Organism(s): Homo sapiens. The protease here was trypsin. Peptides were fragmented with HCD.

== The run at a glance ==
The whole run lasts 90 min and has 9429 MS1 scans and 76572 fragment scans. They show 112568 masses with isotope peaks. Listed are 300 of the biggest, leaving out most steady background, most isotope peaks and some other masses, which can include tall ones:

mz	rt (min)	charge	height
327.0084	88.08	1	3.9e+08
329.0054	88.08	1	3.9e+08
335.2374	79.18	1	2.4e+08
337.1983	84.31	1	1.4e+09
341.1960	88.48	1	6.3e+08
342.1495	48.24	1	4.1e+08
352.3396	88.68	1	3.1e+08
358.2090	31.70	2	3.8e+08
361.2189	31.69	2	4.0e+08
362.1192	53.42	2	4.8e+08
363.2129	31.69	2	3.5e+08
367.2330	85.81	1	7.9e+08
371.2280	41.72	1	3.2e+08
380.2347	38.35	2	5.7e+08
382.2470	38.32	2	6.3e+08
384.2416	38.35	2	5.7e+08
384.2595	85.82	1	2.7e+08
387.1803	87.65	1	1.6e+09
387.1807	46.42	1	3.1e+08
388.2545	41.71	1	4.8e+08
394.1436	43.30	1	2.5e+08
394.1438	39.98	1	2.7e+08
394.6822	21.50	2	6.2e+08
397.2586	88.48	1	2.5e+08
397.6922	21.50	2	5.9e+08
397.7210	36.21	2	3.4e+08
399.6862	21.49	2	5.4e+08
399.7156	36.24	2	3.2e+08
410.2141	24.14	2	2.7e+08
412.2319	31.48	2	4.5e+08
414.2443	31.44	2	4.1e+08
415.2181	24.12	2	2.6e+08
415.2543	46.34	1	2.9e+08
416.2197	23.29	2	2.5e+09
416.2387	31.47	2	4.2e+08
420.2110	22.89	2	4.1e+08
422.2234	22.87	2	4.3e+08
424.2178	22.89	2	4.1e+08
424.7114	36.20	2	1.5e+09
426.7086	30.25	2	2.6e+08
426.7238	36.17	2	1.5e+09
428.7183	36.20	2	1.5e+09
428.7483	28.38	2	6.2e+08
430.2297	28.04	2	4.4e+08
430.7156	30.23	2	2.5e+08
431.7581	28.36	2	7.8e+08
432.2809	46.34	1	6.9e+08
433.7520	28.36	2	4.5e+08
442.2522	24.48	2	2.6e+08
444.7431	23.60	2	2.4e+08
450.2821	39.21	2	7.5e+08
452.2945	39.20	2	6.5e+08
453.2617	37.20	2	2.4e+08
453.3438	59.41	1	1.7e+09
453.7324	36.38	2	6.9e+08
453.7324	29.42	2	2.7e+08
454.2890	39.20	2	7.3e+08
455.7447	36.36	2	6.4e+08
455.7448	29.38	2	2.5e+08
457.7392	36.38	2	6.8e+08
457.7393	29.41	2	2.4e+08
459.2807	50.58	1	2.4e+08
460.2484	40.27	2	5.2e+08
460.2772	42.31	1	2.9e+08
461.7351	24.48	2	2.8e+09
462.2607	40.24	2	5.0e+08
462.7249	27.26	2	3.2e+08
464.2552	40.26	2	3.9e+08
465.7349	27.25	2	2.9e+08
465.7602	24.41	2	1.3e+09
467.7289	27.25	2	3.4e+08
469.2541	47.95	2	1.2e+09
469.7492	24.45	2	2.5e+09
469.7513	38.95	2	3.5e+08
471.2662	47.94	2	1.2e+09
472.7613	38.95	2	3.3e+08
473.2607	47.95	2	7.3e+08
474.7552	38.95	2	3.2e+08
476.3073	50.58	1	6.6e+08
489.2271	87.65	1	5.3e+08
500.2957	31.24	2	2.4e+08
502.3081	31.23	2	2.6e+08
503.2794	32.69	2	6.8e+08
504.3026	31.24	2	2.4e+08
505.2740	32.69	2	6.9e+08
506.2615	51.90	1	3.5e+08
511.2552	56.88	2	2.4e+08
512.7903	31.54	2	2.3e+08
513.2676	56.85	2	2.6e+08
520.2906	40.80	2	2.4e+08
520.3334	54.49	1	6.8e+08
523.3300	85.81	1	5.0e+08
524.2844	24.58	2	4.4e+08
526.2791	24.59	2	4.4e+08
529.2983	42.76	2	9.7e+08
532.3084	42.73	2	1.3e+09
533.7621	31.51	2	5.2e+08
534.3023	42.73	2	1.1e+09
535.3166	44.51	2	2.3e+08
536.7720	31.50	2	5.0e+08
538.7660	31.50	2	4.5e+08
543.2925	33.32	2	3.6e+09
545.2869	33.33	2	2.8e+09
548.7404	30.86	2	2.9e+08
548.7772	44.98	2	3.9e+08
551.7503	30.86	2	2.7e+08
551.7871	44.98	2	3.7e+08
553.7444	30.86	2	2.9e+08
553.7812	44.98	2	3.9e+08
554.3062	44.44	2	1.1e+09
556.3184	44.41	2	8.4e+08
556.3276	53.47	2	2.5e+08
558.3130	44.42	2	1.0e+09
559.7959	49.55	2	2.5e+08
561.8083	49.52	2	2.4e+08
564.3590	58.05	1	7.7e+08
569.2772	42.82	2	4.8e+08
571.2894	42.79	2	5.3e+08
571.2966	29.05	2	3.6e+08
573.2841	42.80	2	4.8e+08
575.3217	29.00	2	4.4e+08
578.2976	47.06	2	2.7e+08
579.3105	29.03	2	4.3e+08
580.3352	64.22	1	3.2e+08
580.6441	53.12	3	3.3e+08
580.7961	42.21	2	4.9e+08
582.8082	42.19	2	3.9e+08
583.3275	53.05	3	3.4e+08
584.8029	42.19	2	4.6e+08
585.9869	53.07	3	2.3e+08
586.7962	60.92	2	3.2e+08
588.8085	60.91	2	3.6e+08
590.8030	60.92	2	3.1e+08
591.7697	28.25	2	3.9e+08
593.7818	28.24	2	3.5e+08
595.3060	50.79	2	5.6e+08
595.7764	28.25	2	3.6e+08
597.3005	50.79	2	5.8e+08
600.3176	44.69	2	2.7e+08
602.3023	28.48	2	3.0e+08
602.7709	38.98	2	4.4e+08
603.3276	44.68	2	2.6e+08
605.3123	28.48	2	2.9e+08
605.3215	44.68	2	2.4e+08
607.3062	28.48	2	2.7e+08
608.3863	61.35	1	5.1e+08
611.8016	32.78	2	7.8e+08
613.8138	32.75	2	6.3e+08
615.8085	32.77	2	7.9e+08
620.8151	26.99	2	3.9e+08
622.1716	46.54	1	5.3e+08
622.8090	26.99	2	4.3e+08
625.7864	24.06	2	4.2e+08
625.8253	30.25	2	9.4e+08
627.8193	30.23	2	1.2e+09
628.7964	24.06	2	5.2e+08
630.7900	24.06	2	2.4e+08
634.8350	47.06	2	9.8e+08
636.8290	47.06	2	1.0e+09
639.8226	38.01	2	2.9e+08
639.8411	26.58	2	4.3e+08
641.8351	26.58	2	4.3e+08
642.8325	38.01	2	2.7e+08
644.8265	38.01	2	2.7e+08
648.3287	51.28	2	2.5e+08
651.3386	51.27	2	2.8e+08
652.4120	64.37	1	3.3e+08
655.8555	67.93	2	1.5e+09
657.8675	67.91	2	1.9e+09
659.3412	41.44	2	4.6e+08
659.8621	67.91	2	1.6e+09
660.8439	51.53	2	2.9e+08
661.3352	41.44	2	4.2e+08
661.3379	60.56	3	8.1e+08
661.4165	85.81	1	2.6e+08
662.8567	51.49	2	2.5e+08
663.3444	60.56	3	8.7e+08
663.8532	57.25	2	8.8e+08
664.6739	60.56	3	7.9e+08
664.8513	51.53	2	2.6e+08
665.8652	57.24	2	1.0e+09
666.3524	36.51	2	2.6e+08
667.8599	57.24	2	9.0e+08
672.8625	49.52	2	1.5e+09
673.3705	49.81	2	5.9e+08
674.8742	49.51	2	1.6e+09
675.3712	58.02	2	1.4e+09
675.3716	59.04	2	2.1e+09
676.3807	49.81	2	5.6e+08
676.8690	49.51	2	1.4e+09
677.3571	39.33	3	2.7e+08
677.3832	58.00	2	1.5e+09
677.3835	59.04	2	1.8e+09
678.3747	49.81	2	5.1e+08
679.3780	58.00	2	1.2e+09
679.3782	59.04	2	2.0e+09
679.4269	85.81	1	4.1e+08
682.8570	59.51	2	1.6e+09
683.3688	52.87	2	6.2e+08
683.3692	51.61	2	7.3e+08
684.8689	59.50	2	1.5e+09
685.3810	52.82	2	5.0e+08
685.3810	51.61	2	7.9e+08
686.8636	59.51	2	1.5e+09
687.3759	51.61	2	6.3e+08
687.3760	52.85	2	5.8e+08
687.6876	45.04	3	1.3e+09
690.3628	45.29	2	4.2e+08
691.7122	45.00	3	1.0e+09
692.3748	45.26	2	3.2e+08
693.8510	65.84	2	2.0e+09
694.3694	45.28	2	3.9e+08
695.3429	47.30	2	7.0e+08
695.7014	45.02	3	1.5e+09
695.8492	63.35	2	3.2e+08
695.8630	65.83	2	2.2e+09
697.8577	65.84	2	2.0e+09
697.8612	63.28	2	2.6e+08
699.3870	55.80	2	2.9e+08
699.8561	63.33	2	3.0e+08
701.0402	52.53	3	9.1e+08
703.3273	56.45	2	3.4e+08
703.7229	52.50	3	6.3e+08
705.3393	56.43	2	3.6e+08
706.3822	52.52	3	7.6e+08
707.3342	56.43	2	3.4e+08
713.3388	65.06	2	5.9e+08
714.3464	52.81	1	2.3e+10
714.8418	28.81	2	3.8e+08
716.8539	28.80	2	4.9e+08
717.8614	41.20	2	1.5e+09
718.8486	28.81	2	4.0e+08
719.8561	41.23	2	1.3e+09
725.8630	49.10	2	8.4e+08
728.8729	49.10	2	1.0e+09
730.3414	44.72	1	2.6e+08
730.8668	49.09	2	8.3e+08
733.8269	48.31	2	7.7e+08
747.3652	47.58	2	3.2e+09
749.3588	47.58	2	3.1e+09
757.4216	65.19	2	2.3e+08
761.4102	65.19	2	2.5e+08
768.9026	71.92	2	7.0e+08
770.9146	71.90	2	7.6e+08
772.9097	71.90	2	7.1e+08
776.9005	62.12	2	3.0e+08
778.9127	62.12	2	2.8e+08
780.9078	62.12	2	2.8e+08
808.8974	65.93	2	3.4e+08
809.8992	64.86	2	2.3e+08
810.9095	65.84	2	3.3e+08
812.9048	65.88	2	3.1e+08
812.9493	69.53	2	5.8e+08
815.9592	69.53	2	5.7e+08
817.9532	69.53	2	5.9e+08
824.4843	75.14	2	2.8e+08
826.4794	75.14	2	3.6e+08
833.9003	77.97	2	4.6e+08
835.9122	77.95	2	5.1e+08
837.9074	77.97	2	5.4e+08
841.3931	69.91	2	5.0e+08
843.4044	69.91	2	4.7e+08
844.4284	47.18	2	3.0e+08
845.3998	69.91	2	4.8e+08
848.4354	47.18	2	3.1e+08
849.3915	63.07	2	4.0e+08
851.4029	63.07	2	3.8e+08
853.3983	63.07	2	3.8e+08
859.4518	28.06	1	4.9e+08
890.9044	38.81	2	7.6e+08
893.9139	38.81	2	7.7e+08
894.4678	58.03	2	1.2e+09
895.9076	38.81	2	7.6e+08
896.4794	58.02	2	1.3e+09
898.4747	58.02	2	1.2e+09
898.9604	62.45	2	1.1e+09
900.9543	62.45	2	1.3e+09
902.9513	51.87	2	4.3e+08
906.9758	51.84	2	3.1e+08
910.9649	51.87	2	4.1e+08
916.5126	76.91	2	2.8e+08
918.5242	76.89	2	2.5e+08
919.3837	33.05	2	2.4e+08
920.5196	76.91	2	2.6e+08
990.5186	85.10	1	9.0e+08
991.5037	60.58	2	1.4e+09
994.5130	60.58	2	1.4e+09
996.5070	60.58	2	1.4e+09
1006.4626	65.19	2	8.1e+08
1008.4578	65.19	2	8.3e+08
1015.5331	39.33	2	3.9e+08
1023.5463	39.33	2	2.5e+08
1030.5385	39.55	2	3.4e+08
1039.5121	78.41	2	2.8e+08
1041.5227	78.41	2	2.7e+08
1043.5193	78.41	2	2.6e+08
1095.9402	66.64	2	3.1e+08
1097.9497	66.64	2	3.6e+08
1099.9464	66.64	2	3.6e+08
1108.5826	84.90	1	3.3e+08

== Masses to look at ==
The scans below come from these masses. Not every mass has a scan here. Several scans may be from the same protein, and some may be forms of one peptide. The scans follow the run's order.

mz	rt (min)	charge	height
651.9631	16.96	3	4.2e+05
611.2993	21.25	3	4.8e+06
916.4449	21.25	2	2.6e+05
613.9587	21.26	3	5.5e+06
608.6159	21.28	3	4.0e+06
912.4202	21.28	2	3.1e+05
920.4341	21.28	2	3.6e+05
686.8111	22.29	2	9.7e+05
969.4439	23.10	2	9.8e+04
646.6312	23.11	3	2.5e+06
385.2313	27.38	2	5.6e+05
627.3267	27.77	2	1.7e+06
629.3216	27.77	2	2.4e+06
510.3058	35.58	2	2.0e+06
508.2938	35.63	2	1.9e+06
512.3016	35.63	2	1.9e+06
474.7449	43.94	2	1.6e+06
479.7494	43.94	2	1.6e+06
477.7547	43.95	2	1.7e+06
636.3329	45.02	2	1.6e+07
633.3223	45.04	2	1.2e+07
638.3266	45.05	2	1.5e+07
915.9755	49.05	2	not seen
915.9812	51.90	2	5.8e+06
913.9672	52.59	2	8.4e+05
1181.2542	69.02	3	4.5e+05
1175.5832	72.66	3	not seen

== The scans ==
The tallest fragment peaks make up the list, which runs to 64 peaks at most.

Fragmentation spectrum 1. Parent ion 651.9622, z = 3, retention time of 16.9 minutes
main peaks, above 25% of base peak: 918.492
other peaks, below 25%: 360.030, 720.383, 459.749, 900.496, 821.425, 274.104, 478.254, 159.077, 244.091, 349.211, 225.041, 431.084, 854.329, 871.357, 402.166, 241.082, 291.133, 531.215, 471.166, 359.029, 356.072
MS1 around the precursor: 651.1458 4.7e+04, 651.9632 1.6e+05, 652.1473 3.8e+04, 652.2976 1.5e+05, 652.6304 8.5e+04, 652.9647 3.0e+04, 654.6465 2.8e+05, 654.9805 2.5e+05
Peak labels: 349.211: y3 +TTK; 478.254: y4 +E; 720.383: y5 +K[+114.0429]; 821.425: y6 +T; 918.492: y7 +P; 459.749: y7²⁺; 159.077: b2 +TG; 274.104: b3 +D; 402.166: b4 +Q; 900.496: y7-H2O; 871.357: b8-H2O; 244.091: int(DQ)
Top candidate: TGDQQEETM[+15.9949]PTK[+114.0429]ETTK
Conf.: confident
Runners-up: nothing close

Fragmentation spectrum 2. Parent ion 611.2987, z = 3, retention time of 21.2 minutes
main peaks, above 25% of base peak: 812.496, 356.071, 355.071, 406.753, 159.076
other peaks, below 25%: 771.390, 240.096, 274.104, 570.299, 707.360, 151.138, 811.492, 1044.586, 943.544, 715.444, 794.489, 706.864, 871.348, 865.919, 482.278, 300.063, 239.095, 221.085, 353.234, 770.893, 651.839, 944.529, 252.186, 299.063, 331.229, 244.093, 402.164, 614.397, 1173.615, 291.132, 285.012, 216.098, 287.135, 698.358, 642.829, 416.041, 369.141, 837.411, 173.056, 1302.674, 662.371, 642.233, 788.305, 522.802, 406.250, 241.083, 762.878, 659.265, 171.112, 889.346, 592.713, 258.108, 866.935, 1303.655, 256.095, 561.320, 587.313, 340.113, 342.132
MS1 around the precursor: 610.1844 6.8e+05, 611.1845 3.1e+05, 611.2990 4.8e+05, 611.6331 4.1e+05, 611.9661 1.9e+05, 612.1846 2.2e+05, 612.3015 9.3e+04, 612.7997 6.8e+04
Against scan 1, this peptide measures about 121.99 Da lighter. Shared peaks include that scan's b2, b3 and b4.
Peak labels: 151.138: y1 +K[+4.0251]; 252.186: y2 +T; 353.234: y3 +T; 482.278: y4 +E; 614.397: y5 +K[+4.0251]; 715.444: y6 +T; 812.496: y7 +P; 406.753: y7²⁺; 943.544: y8 +M; 1044.586: y9 +T; 522.802: y9²⁺; 1173.615: y10 +E; 587.313: y10²⁺; 1302.674: y11 +E; 651.839: y11²⁺; 837.411: y14²⁺ +DQQ; 865.919: y15²⁺ +G; 159.076: b2 +TG; 274.104: b3 +D; 402.164: b4 +Q; 659.265: b6 +QE; 788.305: b7 +E; 889.346: b8 +T; 794.489: y7-H2O; 642.829: y11-H2O²⁺; 706.864: y12-H2O²⁺; 707.360: y12-NH3²⁺; 770.893: y13-H2O²⁺; 771.390: y13-NH3²⁺; 256.095: b3-H2O; 642.233: b6-NH3; 871.348: b8-H2O; 173.056: int(GD); 216.098: int(DQ-CO); 240.096: int(QE-H2O); 244.093: int(DQ); 258.108: int(QE); 331.229: int(PTK[+4.0251]); 561.320: int(PTK[+4.0251]ET); 662.371: int(PTK[+4.0251]ETT)
Top candidate: TGDQQEETMPTK[+4.0251]ETTK[+4.0251]
Conf.: confident
Runners-up: nothing close

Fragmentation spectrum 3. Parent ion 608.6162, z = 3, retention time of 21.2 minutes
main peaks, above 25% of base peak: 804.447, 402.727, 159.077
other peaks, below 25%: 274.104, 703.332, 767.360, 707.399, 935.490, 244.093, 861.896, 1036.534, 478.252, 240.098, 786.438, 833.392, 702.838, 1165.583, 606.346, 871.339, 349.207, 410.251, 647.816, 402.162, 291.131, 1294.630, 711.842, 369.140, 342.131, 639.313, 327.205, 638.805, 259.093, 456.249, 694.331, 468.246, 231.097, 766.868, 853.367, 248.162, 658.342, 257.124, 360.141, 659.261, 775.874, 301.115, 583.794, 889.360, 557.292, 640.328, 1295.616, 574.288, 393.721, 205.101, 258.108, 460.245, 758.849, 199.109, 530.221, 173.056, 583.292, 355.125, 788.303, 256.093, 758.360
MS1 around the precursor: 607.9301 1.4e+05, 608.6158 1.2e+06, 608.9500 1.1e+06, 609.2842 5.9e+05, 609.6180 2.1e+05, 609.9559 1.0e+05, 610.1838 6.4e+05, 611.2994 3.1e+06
Against scan 2, the neutral mass is about 8.05 Da lighter. The peaks in common include scan 2's b2, b3, b4, b6, b7 and b8. Moved by the same mass, divided by the ion's charge: that scan's y5 to 606.346, y6 to 707.399, y7 to 804.447, y7²⁺ to 402.727, y8 to 935.490.
Peak labels: 248.162: y2 +TK; 349.207: y3 +T; 478.252: y4 +E; 606.346: y5 +K; 707.399: y6 +T; 804.447: y7 +P; 402.727: y7²⁺; 935.490: y8 +M; 468.246: y8²⁺; 1036.534: y9 +T; 1165.583: y10 +E; 583.292: y10²⁺; 1294.630: y11 +E; 647.816: y11²⁺; 711.842: y12²⁺ +Q; 775.874: y13²⁺ +Q; 833.392: y14²⁺ +D; 861.896: y15²⁺ +G; 159.077: b2 +TG; 274.104: b3 +D; 402.162: b4 +Q; 530.221: b5 +Q; 659.261: b6 +E; 788.303: b7 +E; 889.360: b8 +T; 460.245: y4-H2O; 786.438: y7-H2O; 393.721: y7-H2O²⁺; 574.288: y10-H2O²⁺; 638.805: y11-H2O²⁺; 702.838: y12-H2O²⁺; 703.332: y12-NH3²⁺; 766.868: y13-H2O²⁺; 767.360: y13-NH3²⁺; 256.093: b3-H2O; 871.339: b8-H2O; 173.056: int(GD); 199.109: int(PT); 231.097: int(ET); 240.098: int(QE-H2O); 244.093: int(DQ); 257.124: int(QQ); 258.108: int(QE); 259.093: int(EE); 301.115: int(GDQ); 327.205: int(PTK); 342.131: int(EET-H2O); 360.141: int(EET); 456.249: int(PTKE); 557.292: int(PTKET); 658.342: int(PTKETT); 583.794: y10²⁺ iso1
Top candidate: TGDQQEETMPTKETTK
Conf.: confident
Runners-up: nothing close

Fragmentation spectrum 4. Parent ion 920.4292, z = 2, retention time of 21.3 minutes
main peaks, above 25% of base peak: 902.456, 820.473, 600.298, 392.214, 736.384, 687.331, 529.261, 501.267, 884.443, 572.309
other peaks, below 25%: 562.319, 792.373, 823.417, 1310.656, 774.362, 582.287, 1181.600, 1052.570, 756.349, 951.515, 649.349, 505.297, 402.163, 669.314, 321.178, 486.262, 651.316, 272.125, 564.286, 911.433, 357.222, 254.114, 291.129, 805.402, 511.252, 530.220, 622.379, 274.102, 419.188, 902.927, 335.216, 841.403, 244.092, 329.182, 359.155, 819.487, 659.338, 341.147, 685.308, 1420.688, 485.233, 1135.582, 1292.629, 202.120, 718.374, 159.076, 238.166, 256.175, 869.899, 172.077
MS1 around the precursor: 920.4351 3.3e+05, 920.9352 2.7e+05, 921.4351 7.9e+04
Relative to scan 3, this peptide measures about 16.02 Da heavier. The peaks in common include scan 3's b2, b3, b4 and b5. Moved by the same mass: scan 3's y7 to 820.473, y8 to 951.515, y9 to 1052.570, y10 to 1181.600, y11 to 1310.656.
Peak labels: 256.175: y2 +TK[+8.0142]; 357.222: y3 +T; 486.262: y4 +E; 622.379: y5 +K[+8.0142]; 820.473: y7 +PT; 951.515: y8 +M; 1052.570: y9 +T; 1181.600: y10 +E; 1310.656: y11 +E; 841.403: y14²⁺ +DQQ; 869.899: y15²⁺ +G; 159.076: b2 +TG; 274.102: b3 +D; 402.163: b4 +Q; 530.220: b5 +Q; 238.166: y2-H2O; 1292.629: y11-H2O; 1420.688: y12-H2O; 911.433: precursor-H2O²⁺; 335.216: int(PTK[+8.0142])
Top candidate: TGDQQEETMPTK[+8.0142]ETTK[+8.0142]
Conf.: fairly confident
Runners-up: nothing close

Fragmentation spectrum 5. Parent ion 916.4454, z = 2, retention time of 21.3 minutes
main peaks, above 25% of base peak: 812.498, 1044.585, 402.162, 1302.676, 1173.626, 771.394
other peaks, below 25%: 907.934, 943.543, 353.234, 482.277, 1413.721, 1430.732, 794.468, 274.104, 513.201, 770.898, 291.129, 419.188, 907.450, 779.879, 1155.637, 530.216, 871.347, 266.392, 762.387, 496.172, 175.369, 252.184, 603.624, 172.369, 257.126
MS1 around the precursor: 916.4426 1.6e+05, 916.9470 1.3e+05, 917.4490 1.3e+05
Same neutral mass as scan 2, at another charge and at about the same time. The peaks in common include that scan's y2, y3, y4, y7, y8, y9, y10 and y11.
Peak labels: 252.184: y2 +TK[+4.0251]; 353.234: y3 +T; 482.277: y4 +E; 812.498: y7 +PTK[+4.0251]; 943.543: y8 +M; 1044.585: y9 +T; 1173.626: y10 +E; 1302.676: y11 +E; 1430.732: y12 +Q; 274.104: b3 +TGD; 402.162: b4 +Q; 530.216: b5 +Q; 770.898: y13-H2O²⁺; 771.394: y13-NH3²⁺; 513.201: b5-NH3; 871.347: b8-H2O; 907.450: precursor-H2O²⁺; 907.934: precursor-NH3²⁺; 257.126: int(QQ)
Top candidate: TGDQQEETMPTK[+4.0251]ETTK[+4.0251]
Conf.: confident
Runners-up: nothing close

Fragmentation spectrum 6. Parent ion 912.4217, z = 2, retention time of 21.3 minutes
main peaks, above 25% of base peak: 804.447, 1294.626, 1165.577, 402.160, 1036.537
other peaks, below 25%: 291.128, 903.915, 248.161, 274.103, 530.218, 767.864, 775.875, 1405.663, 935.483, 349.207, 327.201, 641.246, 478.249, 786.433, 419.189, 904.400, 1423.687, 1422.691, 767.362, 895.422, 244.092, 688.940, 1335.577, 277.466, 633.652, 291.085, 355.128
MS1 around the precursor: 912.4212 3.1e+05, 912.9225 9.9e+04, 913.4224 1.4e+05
The same neutral mass as scan 3, at another charge and at about the same time. Shared peaks include scan 3's y3, y4, y7, y8, y9, y10, y11 and y13²⁺.
Peak labels: 248.161: y2 +TK; 349.207: y3 +T; 478.249: y4 +E; 804.447: y7 +PTK; 935.483: y8 +M; 1036.537: y9 +T; 1165.577: y10 +E; 1294.626: y11 +E; 1422.691: y12 +Q; 775.875: y13²⁺ +Q; 274.103: b3 +TGD; 402.160: b4 +Q; 530.218: b5 +Q; 786.433: y7-H2O; 1405.663: y12-NH3; 767.362: y13-NH3²⁺; 641.246: b6-H2O; 903.915: precursor-NH3²⁺; 244.092: int(DQ); 327.201: int(PTK); 767.864: y13-NH3²⁺ iso1; 1423.687: y12 iso1
Top candidate: TGDQQEETMPTKETTK
Conf.: confident
Runners-up: nothing close

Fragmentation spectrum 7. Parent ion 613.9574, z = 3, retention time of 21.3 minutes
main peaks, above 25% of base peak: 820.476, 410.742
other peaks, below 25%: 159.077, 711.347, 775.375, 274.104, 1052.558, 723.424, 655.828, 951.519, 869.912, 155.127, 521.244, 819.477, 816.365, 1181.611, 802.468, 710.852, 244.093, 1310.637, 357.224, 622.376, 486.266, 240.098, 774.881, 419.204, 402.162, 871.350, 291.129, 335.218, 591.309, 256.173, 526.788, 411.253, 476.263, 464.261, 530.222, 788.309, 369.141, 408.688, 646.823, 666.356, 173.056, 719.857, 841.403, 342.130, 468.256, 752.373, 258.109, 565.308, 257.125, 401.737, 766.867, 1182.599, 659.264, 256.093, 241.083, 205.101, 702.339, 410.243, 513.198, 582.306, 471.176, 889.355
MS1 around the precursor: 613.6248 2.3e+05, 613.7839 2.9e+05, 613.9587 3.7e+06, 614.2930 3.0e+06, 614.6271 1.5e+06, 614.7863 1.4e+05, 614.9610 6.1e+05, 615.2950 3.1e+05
Same neutral mass as scan 4, in a different charge state and at about the same time. Shared peaks include that scan's y5, y7, y8, y9, y10, y11, y14²⁺ and y15²⁺.
Peak labels: 155.127: y1 +K[+8.0142]; 256.173: y2 +T; 357.224: y3 +T; 486.266: y4 +E; 622.376: y5 +K[+8.0142]; 723.424: y6 +T; 820.476: y7 +P; 410.742: y7²⁺; 951.519: y8 +M; 476.263: y8²⁺; 1052.558: y9 +T; 526.788: y9²⁺; 1181.611: y10 +E; 591.309: y10²⁺; 1310.637: y11 +E; 655.828: y11²⁺; 719.857: y12²⁺ +Q; 841.403: y14²⁺ +DQ; 869.912: y15²⁺ +G; 159.077: b2 +TG; 274.104: b3 +D; 402.162: b4 +Q; 530.222: b5 +Q; 659.264: b6 +E; 788.309: b7 +E; 889.355: b8 +T; 468.256: y4-H2O; 802.468: y7-H2O; 401.737: y7-H2O²⁺; 582.306: y10-H2O²⁺; 646.823: y11-H2O²⁺; 710.852: y12-H2O²⁺; 711.347: y12-NH3²⁺; 774.881: y13-H2O²⁺; 775.375: y13-NH3²⁺; 256.093: b3-H2O; 513.198: b5-NH3; 871.350: b8-H2O; 173.056: int(GD); 240.098: int(QE-H2O); 244.093: int(DQ); 257.125: int(QQ); 258.109: int(QE); 335.218: int(PTK[+8.0142]); 464.261: int(PTK[+8.0142]E); 565.308: int(PTK[+8.0142]ET); 666.356: int(PTK[+8.0142]ETT)
Top candidate: TGDQQEETMPTK[+8.0142]ETTK[+8.0142]
Conf.: confident
Runners-up: nothing close

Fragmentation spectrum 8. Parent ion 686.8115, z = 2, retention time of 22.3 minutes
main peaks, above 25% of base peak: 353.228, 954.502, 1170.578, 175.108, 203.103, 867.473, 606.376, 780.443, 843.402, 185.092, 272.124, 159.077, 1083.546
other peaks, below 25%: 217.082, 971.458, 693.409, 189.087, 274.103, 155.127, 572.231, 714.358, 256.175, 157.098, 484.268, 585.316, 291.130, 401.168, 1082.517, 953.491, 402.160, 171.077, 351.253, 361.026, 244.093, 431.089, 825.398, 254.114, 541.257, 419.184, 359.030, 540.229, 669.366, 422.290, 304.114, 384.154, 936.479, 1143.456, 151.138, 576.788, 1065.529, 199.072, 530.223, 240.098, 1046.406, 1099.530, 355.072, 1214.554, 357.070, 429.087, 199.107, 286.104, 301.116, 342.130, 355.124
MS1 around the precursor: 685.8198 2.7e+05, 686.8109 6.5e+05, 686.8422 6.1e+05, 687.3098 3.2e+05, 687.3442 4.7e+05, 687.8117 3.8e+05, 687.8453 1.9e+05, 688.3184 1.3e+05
Relative to scan 4, the neutral mass is about 467.24 Da lighter. The peaks in common include scan 4's b2, b3, b4, b5 and y2. Shifted by that mass: that scan's y7 to 353.228 (y3 here), y8 to 484.268 (y4 here), y10 to 714.358 (y6 here), y11 to 843.402 (y7 here).
Peak labels: 155.127: y1 +K[+8.0142]; 256.175: y2 +T; 353.228: y3 +P; 484.268: y4 +M; 585.316: y5 +T; 714.358: y6 +E; 843.402: y7 +E; 971.458: y8 +Q; 1099.530: y9 +Q; 1214.554: y10 +D; 159.077: b2 +TG; 274.103: b3 +D; 402.160: b4 +Q; 530.223: b5 +Q; 825.398: y7-H2O; 541.257: y9-H2O²⁺; 384.154: b4-H2O; 301.116: int(GDQ)
Top candidate: TGDQQEETMPTK[+8.0142]
Conf.: confident
Runners-up: nothing close

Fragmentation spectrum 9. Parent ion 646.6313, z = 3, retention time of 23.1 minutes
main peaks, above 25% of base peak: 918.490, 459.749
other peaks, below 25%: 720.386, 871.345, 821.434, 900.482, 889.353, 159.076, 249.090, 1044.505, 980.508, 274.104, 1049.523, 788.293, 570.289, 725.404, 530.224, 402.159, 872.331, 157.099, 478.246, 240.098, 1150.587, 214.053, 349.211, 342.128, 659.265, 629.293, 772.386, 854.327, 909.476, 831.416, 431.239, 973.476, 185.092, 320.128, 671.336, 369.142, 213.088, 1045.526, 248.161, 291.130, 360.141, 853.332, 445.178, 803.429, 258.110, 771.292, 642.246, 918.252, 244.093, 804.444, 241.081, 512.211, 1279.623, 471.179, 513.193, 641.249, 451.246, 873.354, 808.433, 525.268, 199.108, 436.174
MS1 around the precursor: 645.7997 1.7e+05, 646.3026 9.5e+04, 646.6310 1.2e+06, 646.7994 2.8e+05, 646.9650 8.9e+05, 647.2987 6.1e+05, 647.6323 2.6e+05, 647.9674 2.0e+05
Relative to scan 1, the neutral mass is about 15.99 Da lighter. Shared peaks include that scan's b3, b4, y3, y4, y5, y6, y7 and y7²⁺.
Peak labels: 248.161: y2 +TK; 349.211: y3 +T; 478.246: y4 +E; 720.386: y5 +K[+114.0429]; 821.434: y6 +T; 918.490: y7 +P; 459.749: y7²⁺; 1049.523: y8 +M; 525.268: y8²⁺; 1150.587: y9 +T; 1279.623: y10 +E; 159.076: b2 +TG; 274.104: b3 +D; 402.159: b4 +Q; 530.224: b5 +Q; 659.265: b6 +E; 788.293: b7 +E; 889.353: b8 +T; 803.429: y6-H2O; 900.482: y7-H2O; 512.211: b5-H2O; 513.193: b5-NH3; 641.249: b6-H2O; 642.246: b6-NH3; 771.292: b7-NH3; 871.345: b8-H2O; 872.331: b8-NH3; 199.108: int(PT); 240.098: int(QE-H2O); 244.093: int(DQ); 258.110: int(QE); 342.128: int(EET-H2O); 360.141: int(EET); 570.289: int(PTK[+114.0429]E); 671.336: int(PTK[+114.0429]ET); 772.386: int(PTK[+114.0429]ETT)
Top candidate: TGDQQEETMPTK[+114.0429]ETTK
Conf.: confident
Runners-up: nothing close

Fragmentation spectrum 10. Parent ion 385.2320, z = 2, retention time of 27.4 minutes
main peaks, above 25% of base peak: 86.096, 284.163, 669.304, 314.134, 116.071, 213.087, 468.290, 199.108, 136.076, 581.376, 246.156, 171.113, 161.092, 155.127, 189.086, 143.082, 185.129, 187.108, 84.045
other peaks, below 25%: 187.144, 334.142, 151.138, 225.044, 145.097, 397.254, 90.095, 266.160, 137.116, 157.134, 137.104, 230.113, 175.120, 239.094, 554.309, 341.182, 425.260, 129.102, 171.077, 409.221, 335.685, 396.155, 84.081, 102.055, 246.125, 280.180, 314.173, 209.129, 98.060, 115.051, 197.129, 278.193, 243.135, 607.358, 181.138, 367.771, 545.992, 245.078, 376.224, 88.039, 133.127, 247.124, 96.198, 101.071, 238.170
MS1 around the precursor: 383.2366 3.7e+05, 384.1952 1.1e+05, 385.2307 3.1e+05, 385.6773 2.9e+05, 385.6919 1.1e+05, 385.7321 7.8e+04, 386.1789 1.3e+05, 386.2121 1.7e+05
Peak labels: 155.127: y1 +K[+8.0142]; 397.254: y3 +EL; 468.290: y4 +A; 581.376: y5 +L; 189.086: b2 +ST; 137.116: y1-H2O; 171.077: b2-H2O; 284.163: b3-H2O; 161.092: a2; 376.224: precursor-H2O²⁺; 314.173: int(LAE); 84.045: Imm-E-H2O; 86.096: Imm-L/I; 102.055: Imm-E
Top candidate: STLAELK[+8.0142]
Conf.: fairly confident
Runners-up: nothing close

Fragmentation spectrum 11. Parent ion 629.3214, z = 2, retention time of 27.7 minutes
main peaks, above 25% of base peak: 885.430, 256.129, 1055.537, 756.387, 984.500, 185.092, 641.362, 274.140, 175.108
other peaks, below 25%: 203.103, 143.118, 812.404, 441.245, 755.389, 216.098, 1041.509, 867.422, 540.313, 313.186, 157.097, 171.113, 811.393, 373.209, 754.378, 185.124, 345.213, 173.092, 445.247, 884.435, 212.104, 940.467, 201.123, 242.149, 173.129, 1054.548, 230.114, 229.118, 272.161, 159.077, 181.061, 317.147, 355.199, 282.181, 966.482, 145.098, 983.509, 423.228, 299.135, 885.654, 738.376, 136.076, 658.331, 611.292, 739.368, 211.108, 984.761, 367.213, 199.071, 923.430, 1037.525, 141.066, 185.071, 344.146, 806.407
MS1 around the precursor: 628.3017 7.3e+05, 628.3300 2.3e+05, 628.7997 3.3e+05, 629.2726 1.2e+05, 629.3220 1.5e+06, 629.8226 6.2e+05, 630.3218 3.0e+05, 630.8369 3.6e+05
Peak labels: 185.124: y1 +R[+10.0083]; 242.149: y2 +G; 313.186: y3 +A; 441.245: y4 +Q; 540.313: y5 +V; 641.362: y6 +T; 756.387: y7 +D; 885.430: y8 +E; 984.500: y9 +V; 1055.537: y10 +A; 203.103: b2 +TT; 274.140: b3 +A; 373.209: b4 +V; 738.376: y7-H2O; 739.368: y7-NH3; 867.422: y8-H2O; 966.482: y9-H2O; 1037.525: y10-H2O; 185.092: b2-H2O; 256.129: b3-H2O; 355.199: b4-H2O; 175.108: a2; 345.213: a4; 143.118: int(AV-CO); 145.098: int(TA-CO); 171.113: int(AV); 173.092: int(TA); 173.129: int(TV-CO); 201.123: int(TV); 211.108: int(VE-H2O); 229.118: int(VE); 272.161: int(TAV); 344.146: int(VED)
Top candidate: TTAVEDTVQAGR[+10.0083]
Conf.: confident
Runners-up: nothing close

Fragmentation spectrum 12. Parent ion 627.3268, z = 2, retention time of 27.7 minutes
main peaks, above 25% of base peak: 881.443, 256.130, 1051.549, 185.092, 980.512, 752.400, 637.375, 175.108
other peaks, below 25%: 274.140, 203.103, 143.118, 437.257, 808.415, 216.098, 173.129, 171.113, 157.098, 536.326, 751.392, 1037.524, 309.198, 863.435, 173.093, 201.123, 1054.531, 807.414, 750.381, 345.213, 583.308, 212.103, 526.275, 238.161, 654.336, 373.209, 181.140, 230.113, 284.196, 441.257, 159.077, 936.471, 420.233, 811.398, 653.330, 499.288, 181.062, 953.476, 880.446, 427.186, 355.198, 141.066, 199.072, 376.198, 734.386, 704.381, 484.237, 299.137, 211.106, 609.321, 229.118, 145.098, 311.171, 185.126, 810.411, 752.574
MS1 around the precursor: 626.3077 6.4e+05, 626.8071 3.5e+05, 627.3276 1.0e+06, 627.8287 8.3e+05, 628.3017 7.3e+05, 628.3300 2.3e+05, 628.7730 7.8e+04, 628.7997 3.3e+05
Compared with scan 11, this peptide measures about 3.99 Da lighter. Shared peaks include scan 11's b2, b3 and b4. Moved by the same mass: that scan's y1 to 181.140, y2 to 238.161, y3 to 309.198, y4 to 437.257, y5 to 536.326.
Peak labels: 181.140: y1 +R[+6.0201]; 238.161: y2 +G; 309.198: y3 +A; 437.257: y4 +Q; 536.326: y5 +V; 637.375: y6 +T; 752.400: y7 +D; 881.443: y8 +E; 980.512: y9 +V; 1051.549: y10 +A; 526.275: y10²⁺; 203.103: b2 +TT; 274.140: b3 +A; 373.209: b4 +V; 420.233: y4-NH3; 734.386: y7-H2O; 863.435: y8-H2O; 185.092: b2-H2O; 256.130: b3-H2O; 355.198: b4-H2O; 484.237: b5-H2O; 175.108: a2; 345.213: a4; 143.118: int(AV-CO); 145.098: int(TA-CO); 171.113: int(AV); 173.093: int(TA); 173.129: int(TV-CO); 201.123: int(TV); 211.106: int(VE-H2O); 229.118: int(VE)
Top candidate: TTAVEDTVQAGR[+6.0201]
Conf.: confident
Runners-up: nothing close

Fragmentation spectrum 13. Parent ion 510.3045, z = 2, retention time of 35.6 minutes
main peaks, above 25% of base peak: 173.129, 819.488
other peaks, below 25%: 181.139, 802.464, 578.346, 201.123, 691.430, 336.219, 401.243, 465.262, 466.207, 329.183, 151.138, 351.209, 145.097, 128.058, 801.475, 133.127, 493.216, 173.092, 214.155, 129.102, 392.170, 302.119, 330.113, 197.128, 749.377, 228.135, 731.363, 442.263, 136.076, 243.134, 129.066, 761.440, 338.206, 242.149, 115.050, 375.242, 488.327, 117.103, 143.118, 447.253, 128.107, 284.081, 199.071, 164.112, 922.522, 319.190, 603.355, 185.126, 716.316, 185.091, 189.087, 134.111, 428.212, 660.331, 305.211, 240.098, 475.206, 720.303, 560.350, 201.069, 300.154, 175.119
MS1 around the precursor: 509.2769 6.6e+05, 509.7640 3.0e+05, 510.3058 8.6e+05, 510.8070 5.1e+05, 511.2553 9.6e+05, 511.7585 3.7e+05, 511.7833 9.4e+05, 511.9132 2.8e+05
Peak labels: 151.138: y1 +K[+4.0251]; 336.219: y3 +GQ; 465.262: y4 +E; 578.346: y5 +L; 691.430: y6 +I; 819.488: y7 +Q; 201.123: b2 +TV; 329.183: b3 +Q; 442.263: b4 +I; 133.127: y1-H2O; 134.111: y1-NH3; 319.190: y3-NH3; 447.253: y4-H2O; 801.475: y7-H2O; 802.464: y7-NH3; 401.243: y7-H2O²⁺; 173.129: a2; 214.155: int(QI-CO); 228.135: int(VQ); 242.149: int(QI); 243.134: int(LE); 300.154: int(LEG); 428.212: int(LEGQ)
Top candidate: TVQILEGQK[+4.0251]
Conf.: confident
Runners-up: nothing close

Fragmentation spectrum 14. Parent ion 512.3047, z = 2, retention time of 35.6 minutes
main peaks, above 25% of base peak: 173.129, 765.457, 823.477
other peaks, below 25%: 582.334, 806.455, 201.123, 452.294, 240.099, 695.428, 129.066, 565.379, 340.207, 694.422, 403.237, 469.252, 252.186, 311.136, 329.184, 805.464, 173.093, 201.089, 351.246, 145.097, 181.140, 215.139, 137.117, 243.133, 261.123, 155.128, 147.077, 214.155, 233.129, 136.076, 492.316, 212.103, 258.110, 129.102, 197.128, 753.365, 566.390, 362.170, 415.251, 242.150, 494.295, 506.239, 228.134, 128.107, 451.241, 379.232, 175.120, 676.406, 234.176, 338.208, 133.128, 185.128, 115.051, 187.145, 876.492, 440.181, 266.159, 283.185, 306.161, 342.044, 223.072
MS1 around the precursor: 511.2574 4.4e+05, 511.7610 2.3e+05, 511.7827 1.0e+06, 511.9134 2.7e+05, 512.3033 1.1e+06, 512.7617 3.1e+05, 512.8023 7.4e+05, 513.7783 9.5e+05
Against scan 13, the neutral mass is about 4.00 Da heavier. Recurring here: scan 13's b2 and b3. Shifted by that mass: that scan's y4 to 469.252, y5 to 582.334, y6 to 695.428, y7 to 823.477.
Peak labels: 155.128: y1 +K[+8.0142]; 283.185: y2 +Q; 340.207: y3 +G; 469.252: y4 +E; 582.334: y5 +L; 695.428: y6 +I; 823.477: y7 +Q; 201.123: b2 +TV; 329.184: b3 +Q; 137.117: y1-H2O; 266.159: y2-NH3; 451.241: y4-H2O; 805.464: y7-H2O; 806.455: y7-NH3; 403.237: y7-H2O²⁺; 173.129: a2; 214.155: int(QI-CO); 215.139: int(LE-CO); 228.134: int(VQ); 242.150: int(QI); 243.133: int(LE)
Top candidate: TVQILEGQK[+8.0142]
Conf.: fairly confident
Runners-up: nothing close

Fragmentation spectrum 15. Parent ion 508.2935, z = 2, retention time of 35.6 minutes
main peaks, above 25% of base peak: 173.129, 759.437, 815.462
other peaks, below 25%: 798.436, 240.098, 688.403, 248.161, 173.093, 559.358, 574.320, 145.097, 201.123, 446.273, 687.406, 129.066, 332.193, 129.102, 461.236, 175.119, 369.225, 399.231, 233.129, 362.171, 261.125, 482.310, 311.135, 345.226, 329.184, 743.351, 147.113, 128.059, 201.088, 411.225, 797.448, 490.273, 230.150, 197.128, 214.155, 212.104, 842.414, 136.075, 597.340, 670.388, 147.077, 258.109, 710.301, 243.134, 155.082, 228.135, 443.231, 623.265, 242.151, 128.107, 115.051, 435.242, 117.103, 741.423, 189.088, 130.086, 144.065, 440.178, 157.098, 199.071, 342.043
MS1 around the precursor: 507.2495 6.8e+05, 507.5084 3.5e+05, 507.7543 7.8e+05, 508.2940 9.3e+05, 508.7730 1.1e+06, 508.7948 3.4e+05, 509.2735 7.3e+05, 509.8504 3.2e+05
Relative to scan 13, this peptide measures about 4.02 Da lighter. Recurring here: that scan's b2 and b3. Moved by the same mass: that scan's y1 to 147.113, y3 to 332.193, y4 to 461.236, y5 to 574.320, y6 to 687.406.
Peak labels: 147.113: y1 +K; 332.193: y3 +GQ; 461.236: y4 +E; 574.320: y5 +L; 687.406: y6 +I; 815.462: y7 +Q; 201.123: b2 +TV; 329.184: b3 +Q; 129.102: y1-H2O; 130.086: y1-NH3; 443.231: y4-H2O; 797.448: y7-H2O; 798.436: y7-NH3; 399.231: y7-H2O²⁺; 173.129: a2
Top candidate: TVQILEGQK
Conf.: confident
Runners-up: nothing close

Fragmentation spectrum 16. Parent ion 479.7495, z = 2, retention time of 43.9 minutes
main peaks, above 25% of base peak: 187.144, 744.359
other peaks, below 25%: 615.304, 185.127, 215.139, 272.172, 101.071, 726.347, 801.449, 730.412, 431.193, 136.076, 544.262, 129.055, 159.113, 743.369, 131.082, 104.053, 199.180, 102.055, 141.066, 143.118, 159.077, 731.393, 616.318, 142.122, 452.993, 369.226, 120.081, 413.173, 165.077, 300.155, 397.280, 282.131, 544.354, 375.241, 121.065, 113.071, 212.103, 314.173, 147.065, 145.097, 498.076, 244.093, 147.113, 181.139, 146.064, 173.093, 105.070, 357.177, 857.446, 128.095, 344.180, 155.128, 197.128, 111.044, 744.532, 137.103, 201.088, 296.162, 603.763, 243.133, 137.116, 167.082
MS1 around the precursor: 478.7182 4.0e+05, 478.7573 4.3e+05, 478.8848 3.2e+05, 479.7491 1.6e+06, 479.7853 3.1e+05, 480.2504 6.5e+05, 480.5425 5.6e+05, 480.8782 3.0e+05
Peak labels: 185.127: y1 +R[+10.0083]; 300.155: y2 +D; 431.193: y3 +M; 744.359: y6 +EAL; 857.446: y7 +I; 215.139: b2 +TI; 344.180: b3 +E; 726.347: y6-H2O; 197.128: b2-H2O; 187.144: a2; 173.093: int(EA-CO); 201.088: int(EA); 243.133: int(IE); 296.162: int(IEA-H2O); 314.173: int(IEA); 102.055: Imm-E; 104.053: Imm-M
Top candidate: TIEALMDR[+10.0083]
Conf.: confident
Runners-up: nothing close

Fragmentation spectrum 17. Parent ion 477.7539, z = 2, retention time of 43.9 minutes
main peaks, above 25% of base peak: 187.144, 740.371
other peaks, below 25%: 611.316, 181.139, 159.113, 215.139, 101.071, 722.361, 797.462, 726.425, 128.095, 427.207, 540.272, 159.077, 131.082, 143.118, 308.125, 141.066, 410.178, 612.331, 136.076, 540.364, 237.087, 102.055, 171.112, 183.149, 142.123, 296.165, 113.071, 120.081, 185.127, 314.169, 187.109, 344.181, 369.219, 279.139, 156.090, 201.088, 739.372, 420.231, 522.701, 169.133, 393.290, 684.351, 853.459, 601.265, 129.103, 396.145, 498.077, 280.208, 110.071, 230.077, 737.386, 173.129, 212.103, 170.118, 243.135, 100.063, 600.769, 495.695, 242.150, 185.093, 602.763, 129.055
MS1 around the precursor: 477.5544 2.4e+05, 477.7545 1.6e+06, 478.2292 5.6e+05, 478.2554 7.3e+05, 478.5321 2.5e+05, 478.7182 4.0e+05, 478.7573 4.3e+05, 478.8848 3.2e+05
Relative to scan 16, the neutral mass is about 3.99 Da lighter. Shared peaks include that scan's b2 and b3. Moved by the same mass: that scan's y1 to 181.139, y2 to 296.165, y3 to 427.207, y6 to 740.371, y7 to 853.459.
Peak labels: 181.139: y1 +R[+6.0201]; 296.165: y2 +D; 427.207: y3 +M; 740.371: y6 +EAL; 853.459: y7 +I; 215.139: b2 +TI; 344.181: b3 +E; 279.139: y2-NH3; 410.178: y3-NH3; 722.361: y6-H2O; 187.144: a2; 185.127: int(AL); 201.088: int(EA); 243.135: int(IE); 314.169: int(IEA); 102.055: Imm-E
Top candidate: TIEALMDR[+6.0201]
Conf.: confident
Runners-up: nothing close

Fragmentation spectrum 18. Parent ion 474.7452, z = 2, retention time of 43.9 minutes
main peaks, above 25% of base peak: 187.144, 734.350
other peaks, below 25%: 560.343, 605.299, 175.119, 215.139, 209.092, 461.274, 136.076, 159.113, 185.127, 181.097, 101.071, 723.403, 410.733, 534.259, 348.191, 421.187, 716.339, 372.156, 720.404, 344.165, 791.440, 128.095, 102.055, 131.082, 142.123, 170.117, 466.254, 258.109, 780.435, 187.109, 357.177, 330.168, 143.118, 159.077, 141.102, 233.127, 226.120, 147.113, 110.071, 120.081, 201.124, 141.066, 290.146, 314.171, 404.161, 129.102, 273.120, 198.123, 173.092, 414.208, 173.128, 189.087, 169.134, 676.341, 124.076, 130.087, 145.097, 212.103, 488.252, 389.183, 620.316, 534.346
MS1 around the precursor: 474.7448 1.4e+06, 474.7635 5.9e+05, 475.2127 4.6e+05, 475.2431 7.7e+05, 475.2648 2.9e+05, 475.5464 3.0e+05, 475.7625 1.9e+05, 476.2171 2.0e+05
Compared with scan 17, the neutral mass is about 6.02 Da lighter. Shared peaks include scan 17's b2. Shifted by that mass: scan 17's y1 to 175.119, y2 to 290.146, y3 to 421.187, y6 to 734.350.
Peak labels: 175.119: y1 +R; 290.146: y2 +D; 421.187: y3 +M; 734.350: y6 +EAL; 215.139: b2 +TI; 273.120: y2-NH3; 404.161: y3-NH3; 716.339: y6-H2O; 187.144: a2; 185.127: int(AL); 314.171: int(IEA); 102.055: Imm-E
Top candidate: TIEALMDR
Conf.: fairly confident
Runners-up: nothing close

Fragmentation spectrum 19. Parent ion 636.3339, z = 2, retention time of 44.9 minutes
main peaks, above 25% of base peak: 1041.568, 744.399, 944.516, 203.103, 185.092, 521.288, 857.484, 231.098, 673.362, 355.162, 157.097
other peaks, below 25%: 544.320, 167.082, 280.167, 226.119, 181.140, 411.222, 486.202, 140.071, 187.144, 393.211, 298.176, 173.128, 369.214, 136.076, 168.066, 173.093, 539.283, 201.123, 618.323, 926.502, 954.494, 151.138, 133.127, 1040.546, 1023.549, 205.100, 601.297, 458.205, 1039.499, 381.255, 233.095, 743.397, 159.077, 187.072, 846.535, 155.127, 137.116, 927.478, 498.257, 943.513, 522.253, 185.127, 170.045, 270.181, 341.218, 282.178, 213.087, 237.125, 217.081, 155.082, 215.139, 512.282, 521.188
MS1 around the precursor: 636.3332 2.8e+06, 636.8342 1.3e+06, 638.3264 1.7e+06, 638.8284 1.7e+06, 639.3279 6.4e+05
Peak labels: 181.140: y1 +R[+6.0201]; 381.255: y3 +TV; 544.320: y4 +Y; 673.362: y5 +E; 744.399: y6 +A; 857.484: y7 +I; 944.516: y8 +S; 1041.568: y9 +P; 521.288: y9²⁺; 231.098: b2 +TE; 926.502: y8-H2O; 1023.549: y9-H2O; 512.282: y9-H2O²⁺; 213.087: b2-H2O; 203.103: a2; 157.097: int(PS-CO); 167.082: int(PS-H2O); 173.128: int(SI-CO); 185.092: int(PS); 185.127: int(IA); 201.123: int(SI); 280.167: int(PSI-H2O); 298.176: int(PSI); 369.214: int(PSIA); 498.257: int(PSIAE); 136.076: Imm-Y
Top candidate: TEPSIAEYTVR[+6.0201]
Conf.: confident
Runners-up: nothing close

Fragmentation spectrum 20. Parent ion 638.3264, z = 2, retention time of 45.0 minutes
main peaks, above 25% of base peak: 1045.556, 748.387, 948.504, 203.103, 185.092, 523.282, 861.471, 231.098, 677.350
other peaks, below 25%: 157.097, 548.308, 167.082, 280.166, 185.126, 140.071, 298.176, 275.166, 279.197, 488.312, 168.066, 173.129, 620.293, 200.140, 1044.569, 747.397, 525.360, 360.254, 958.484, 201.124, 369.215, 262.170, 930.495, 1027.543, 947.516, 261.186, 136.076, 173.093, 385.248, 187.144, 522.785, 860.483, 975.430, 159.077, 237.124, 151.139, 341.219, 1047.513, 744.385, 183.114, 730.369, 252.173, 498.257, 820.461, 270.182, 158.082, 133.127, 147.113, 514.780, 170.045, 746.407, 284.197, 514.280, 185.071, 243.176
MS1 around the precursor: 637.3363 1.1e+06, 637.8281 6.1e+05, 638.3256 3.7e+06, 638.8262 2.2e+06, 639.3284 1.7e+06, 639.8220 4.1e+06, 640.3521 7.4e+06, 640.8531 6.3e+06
Compared with scan 19, the neutral mass is about 3.99 Da heavier. Shared peaks include scan 19's b2. Shifted by that mass: scan 19's y1 to 185.126, y3 to 385.248, y4 to 548.308, y5 to 677.350, y6 to 748.387.
Peak labels: 185.126: y1 +R[+10.0083]; 284.197: y2 +V; 385.248: y3 +T; 548.308: y4 +Y; 677.350: y5 +E; 748.387: y6 +A; 861.471: y7 +I; 948.504: y8 +S; 1045.556: y9 +P; 523.282: y9²⁺; 231.098: b2 +TE; 930.495: y8-H2O; 1027.543: y9-H2O; 514.280: y9-H2O²⁺; 203.103: a2; 157.097: int(PS-CO); 167.082: int(PS-H2O); 173.129: int(SI-CO); 183.114: int(SI-H2O); 185.092: int(PS); 201.124: int(SI); 280.166: int(PSI-H2O); 298.176: int(PSI); 369.215: int(PSIA); 498.257: int(PSIAE); 136.076: Imm-Y; 514.780: y9-H2O²⁺ iso1
Top candidate: TEPSIAEYTVR[+10.0083]
Conf.: confident
Runners-up: nothing close

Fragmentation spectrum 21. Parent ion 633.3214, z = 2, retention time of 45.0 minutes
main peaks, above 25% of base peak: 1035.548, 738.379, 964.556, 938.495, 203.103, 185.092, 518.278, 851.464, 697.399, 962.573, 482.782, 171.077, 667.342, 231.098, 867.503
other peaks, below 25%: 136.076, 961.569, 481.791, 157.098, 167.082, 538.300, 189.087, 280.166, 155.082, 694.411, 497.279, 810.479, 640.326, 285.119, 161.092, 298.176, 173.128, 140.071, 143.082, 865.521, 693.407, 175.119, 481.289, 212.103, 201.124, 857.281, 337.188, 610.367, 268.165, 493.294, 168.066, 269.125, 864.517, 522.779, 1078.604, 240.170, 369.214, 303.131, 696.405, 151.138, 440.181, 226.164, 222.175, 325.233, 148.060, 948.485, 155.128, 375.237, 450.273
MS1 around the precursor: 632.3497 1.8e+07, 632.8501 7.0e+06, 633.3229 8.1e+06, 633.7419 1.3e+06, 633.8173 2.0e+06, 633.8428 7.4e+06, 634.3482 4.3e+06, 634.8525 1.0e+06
Relative to scan 19, this peptide measures about 6.02 Da lighter. Shared peaks include scan 19's b2. Moved by the same mass: scan 19's y1 to 175.119, y3 to 375.237, y4 to 538.300, y5 to 667.342, y6 to 738.379.
Peak labels: 175.119: y1 +R; 375.237: y3 +TV; 538.300: y4 +Y; 667.342: y5 +E; 738.379: y6 +A; 851.464: y7 +I; 938.495: y8 +S; 1035.548: y9 +P; 518.278: y9²⁺; 231.098: b2 +TE; 203.103: a2; 280.166: int(PSI-H2O); 298.176: int(PSI); 369.214: int(PSIA); 136.076: Imm-Y
Top candidate: TEPSIAEYTVR
Conf.: confident
Runners-up: nothing close

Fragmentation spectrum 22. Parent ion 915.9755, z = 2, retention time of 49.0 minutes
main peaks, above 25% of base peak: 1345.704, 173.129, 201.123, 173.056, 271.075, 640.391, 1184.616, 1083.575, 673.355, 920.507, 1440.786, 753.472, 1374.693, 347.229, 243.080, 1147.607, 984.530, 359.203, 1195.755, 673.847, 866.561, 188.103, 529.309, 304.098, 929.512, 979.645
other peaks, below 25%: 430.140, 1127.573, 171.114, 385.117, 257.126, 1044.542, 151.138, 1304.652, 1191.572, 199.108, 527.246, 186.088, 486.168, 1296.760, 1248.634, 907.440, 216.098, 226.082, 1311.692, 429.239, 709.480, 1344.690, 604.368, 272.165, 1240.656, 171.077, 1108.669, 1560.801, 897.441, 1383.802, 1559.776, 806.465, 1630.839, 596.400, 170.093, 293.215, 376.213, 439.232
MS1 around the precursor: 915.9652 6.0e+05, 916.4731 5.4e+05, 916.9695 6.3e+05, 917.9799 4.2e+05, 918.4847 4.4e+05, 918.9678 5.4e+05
Peak labels: 347.229: y3 +TVK; 604.368: y6 +SAV; 806.465: y8 +TT; 920.507: y9 +N; 1083.575: y10 +Y; 1184.616: y11 +T; 1374.693: y12 +W[+3.9949]; 1559.776: y15 +GGA; 201.123: b2 +TV; 272.165: b3 +A; 439.232: b6-H2O; 173.129: a2; 907.440: precursor-NH3²⁺; 186.088: int(AGG); 257.126: int(AGGA)
Top candidate: TVAGGAW[+3.9949]TYNTTSAVTVK
Conf.: fairly confident
Runners-up: nothing close

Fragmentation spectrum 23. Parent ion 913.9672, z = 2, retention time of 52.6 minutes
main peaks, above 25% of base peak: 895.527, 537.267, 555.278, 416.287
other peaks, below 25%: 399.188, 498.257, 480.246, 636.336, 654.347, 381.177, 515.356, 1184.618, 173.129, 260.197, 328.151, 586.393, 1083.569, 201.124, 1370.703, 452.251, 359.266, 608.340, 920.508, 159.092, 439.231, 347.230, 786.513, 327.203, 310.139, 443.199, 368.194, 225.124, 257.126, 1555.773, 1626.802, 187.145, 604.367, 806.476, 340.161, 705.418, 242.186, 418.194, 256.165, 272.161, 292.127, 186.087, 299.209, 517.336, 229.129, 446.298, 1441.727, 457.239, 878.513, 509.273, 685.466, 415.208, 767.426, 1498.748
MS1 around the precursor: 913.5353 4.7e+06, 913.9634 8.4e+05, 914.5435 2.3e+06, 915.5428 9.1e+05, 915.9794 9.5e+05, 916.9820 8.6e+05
Against scan 22, the neutral mass is about 4.02 Da lighter. Shared peaks include that scan's b2, b3, y3, y6, y8, y9, y10 and y11. Moved by the same mass: scan 22's y12 to 1370.703, y15 to 1555.773.
Peak labels: 347.230: y3 +TVK; 446.298: y4 +V; 517.336: y5 +A; 604.367: y6 +S; 705.418: y7 +T; 806.476: y8 +T; 920.508: y9 +N; 1083.569: y10 +Y; 1184.618: y11 +T; 1370.703: y12 +W; 1441.727: y13 +A; 1498.748: y14 +G; 1555.773: y15 +G; 1626.802: y16 +A; 201.124: b2 +TV; 272.161: b3 +A; 457.239: b6 +GGA; 368.194: b5-H2O; 439.231: b6-H2O; 173.129: a2; 159.092: Imm-W
Top candidate: TVAGGAWTYNTTSAVTVK
Conf.: confident
Runners-up: nothing close

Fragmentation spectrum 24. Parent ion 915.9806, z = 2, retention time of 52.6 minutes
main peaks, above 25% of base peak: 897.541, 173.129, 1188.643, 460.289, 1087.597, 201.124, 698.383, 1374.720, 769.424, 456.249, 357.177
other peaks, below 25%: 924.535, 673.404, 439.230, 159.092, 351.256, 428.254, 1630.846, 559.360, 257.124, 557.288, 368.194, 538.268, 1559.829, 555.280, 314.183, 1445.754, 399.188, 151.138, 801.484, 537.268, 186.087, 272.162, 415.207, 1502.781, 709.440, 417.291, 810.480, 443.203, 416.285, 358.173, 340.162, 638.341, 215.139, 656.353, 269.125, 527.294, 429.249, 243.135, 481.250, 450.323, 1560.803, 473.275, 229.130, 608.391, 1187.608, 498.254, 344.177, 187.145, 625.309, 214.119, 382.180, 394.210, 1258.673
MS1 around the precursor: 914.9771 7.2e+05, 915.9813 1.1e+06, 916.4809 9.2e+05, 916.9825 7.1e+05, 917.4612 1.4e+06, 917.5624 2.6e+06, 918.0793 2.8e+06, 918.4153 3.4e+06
Compared with scan 23, the neutral mass is about 4.03 Da heavier. Shared peaks include that scan's b2 and b3. Moved by the same mass: scan 23's y3 to 351.256, y4 to 450.323, y6 to 608.391, y7 to 709.440, y9 to 924.535.
Peak labels: 151.138: y1 +K[+4.0251]; 351.256: y3 +TV; 450.323: y4 +V; 608.391: y6 +SA; 709.440: y7 +T; 810.480: y8 +T; 924.535: y9 +N; 1087.597: y10 +Y; 1188.643: y11 +T; 1374.720: y12 +W; 1445.754: y13 +A; 1502.781: y14 +G; 1630.846: y16 +AG; 201.124: b2 +TV; 272.162: b3 +A; 368.194: b5-H2O; 439.230: b6-H2O; 625.309: b7-H2O; 173.129: a2; 186.087: int(AGG); 257.124: int(AGGA); 159.092: Imm-W
Top candidate: TVAGGAWTYNTTSAVTVK[+4.0251]
Conf.: confident
Runners-up: nothing close

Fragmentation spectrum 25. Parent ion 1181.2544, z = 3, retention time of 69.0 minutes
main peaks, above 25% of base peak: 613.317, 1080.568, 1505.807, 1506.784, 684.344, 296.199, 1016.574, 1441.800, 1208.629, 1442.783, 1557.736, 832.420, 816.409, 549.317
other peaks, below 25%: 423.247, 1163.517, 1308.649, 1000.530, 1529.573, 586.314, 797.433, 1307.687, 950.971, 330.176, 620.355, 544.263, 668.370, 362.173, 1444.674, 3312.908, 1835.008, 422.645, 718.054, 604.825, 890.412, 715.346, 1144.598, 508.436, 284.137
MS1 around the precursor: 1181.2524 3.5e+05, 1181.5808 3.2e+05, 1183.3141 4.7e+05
Peak labels: 613.317: y5; 684.344: y6 +A; 797.433: y7 +I; 1080.568: y9 +PW; 1208.629: y10 +Q; 604.825: y10²⁺; 1307.687: y11 +V; 1505.807: y13 +PT; 890.412: b8; 549.317: y5-CH4SO; 620.355: y6-CH4SO; 1016.574: y9-CH4SO; 1441.800: y13-CH4SO; 296.199: b3-H2O; 330.176: int(SK[+114.0429]); 362.173: int(VFD)
Top candidate: ITVFDENADEASTAELSK[+114.0429]PTVQPWIAPPM[+15.9949]PR via the M+1 peak
Conf.: fairly confident
Runners-up: nothing close

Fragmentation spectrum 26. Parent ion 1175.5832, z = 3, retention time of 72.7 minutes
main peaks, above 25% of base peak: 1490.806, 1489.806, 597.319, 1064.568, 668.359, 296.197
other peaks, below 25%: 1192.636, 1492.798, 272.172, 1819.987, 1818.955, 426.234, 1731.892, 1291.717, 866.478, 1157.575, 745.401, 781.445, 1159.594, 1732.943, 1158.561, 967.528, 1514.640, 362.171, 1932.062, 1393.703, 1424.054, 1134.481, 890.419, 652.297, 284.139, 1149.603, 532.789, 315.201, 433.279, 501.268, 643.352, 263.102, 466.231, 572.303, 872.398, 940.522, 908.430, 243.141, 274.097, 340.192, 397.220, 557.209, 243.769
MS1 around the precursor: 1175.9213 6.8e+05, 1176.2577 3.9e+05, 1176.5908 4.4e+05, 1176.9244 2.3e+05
Peak labels: 272.172: y2 +PR; 597.319: y5 +PPM; 668.359: y6 +A; 781.445: y7 +I; 967.528: y8 +W; 1064.568: y9 +P; 532.789: y9²⁺; 1192.636: y10 +Q; 1291.717: y11 +V; 1489.806: y13 +PT; 745.401: y13²⁺; 866.478: y14²⁺ +K[+114.0429]; 1818.955: y15 +S; 1932.062: y16 +L; 890.419: b8; 1134.481: b10 +DE; 296.197: b3-H2O; 872.398: b8-H2O; 1158.561: b21-NH3²⁺; 263.102: int(FD); 284.139: int(PW); 362.171: int(VFD); 426.234: int(PTVQ); 572.303: int(ELSK[+114.0429]); 1490.806: y13 iso1
Top candidate: ITVFDENADEASTAELSK[+114.0429]PTVQPWIAPPMPR
Conf.: fairly confident
Runners-up: nothing close

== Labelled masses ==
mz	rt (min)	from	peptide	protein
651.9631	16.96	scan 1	TGDQQEETM[+15.9949]PTK[+114.0429]ETTK	BUB1B
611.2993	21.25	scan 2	TGDQQEETMPTK[+4.0251]ETTK[+4.0251]	BUB1B
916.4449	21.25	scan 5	TGDQQEETMPTK[+4.0251]ETTK[+4.0251]	BUB1B
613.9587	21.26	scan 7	TGDQQEETMPTK[+8.0142]ETTK[+8.0142]	BUB1B
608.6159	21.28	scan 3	TGDQQEETMPTKETTK	BUB1B
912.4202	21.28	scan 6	TGDQQEETMPTKETTK	BUB1B
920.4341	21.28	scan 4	TGDQQEETMPTK[+8.0142]ETTK[+8.0142]	BUB1B
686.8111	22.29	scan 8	TGDQQEETMPTK[+8.0142]	BUB1B
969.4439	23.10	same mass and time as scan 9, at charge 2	TGDQQEETMPTK[+114.0429]ETTK	BUB1B
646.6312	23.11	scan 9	TGDQQEETMPTK[+114.0429]ETTK	BUB1B
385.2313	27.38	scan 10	STLAELK[+8.0142]	BUB1B
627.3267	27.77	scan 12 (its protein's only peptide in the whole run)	TTAVEDTVQAGR[+6.0201]	STIL (rests on one peptide)
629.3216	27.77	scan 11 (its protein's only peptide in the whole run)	TTAVEDTVQAGR[+10.0083]	STIL (rests on one peptide)
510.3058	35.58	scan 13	TVQILEGQK[+4.0251]	BUB1B
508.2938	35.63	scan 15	TVQILEGQK	BUB1B
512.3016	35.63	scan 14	TVQILEGQK[+8.0142]	BUB1B
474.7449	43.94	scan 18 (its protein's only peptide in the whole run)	TIEALMDR	MRPS6 (rests on one peptide)
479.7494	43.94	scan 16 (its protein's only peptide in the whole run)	TIEALMDR[+10.0083]	MRPS6 (rests on one peptide)
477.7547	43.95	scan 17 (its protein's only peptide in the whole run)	TIEALMDR[+6.0201]	MRPS6 (rests on one peptide)
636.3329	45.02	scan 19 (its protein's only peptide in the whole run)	TEPSIAEYTVR[+6.0201]	DNAJC3 (rests on one peptide)
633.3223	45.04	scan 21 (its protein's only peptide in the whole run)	TEPSIAEYTVR	DNAJC3 (rests on one peptide)
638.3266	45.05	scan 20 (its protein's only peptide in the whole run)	TEPSIAEYTVR[+10.0083]	DNAJC3 (rests on one peptide)
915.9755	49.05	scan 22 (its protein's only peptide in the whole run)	TVAGGAW[+3.9949]TYNTTSAVTVK	RPL37A (rests on one peptide)
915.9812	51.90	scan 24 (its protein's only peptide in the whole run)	TVAGGAWTYNTTSAVTVK[+4.0251]	RPL37A (rests on one peptide)
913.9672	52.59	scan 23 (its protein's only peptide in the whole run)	TVAGGAWTYNTTSAVTVK	RPL37A (rests on one peptide)
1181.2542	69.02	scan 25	ITVFDENADEASTAELSK[+114.0429]PTVQPWIAPPM[+15.9949]PR via the M+1 peak	BUB1B
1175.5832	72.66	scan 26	ITVFDENADEASTAELSK[+114.0429]PTVQPWIAPPMPR	BUB1B

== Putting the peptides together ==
- Scans 1, 2, 3, 4, 5, 6, 7, 8, 9, 10, 13, 14, 15, 25 and 26: 5 peptides of Mitotic checkpoint serine/threonine-protein kinase BUB1 beta (BUB1B, O60566). These scans cover residues 225-231, 272-302, 464-479 and 932-940 of its 1050 residues.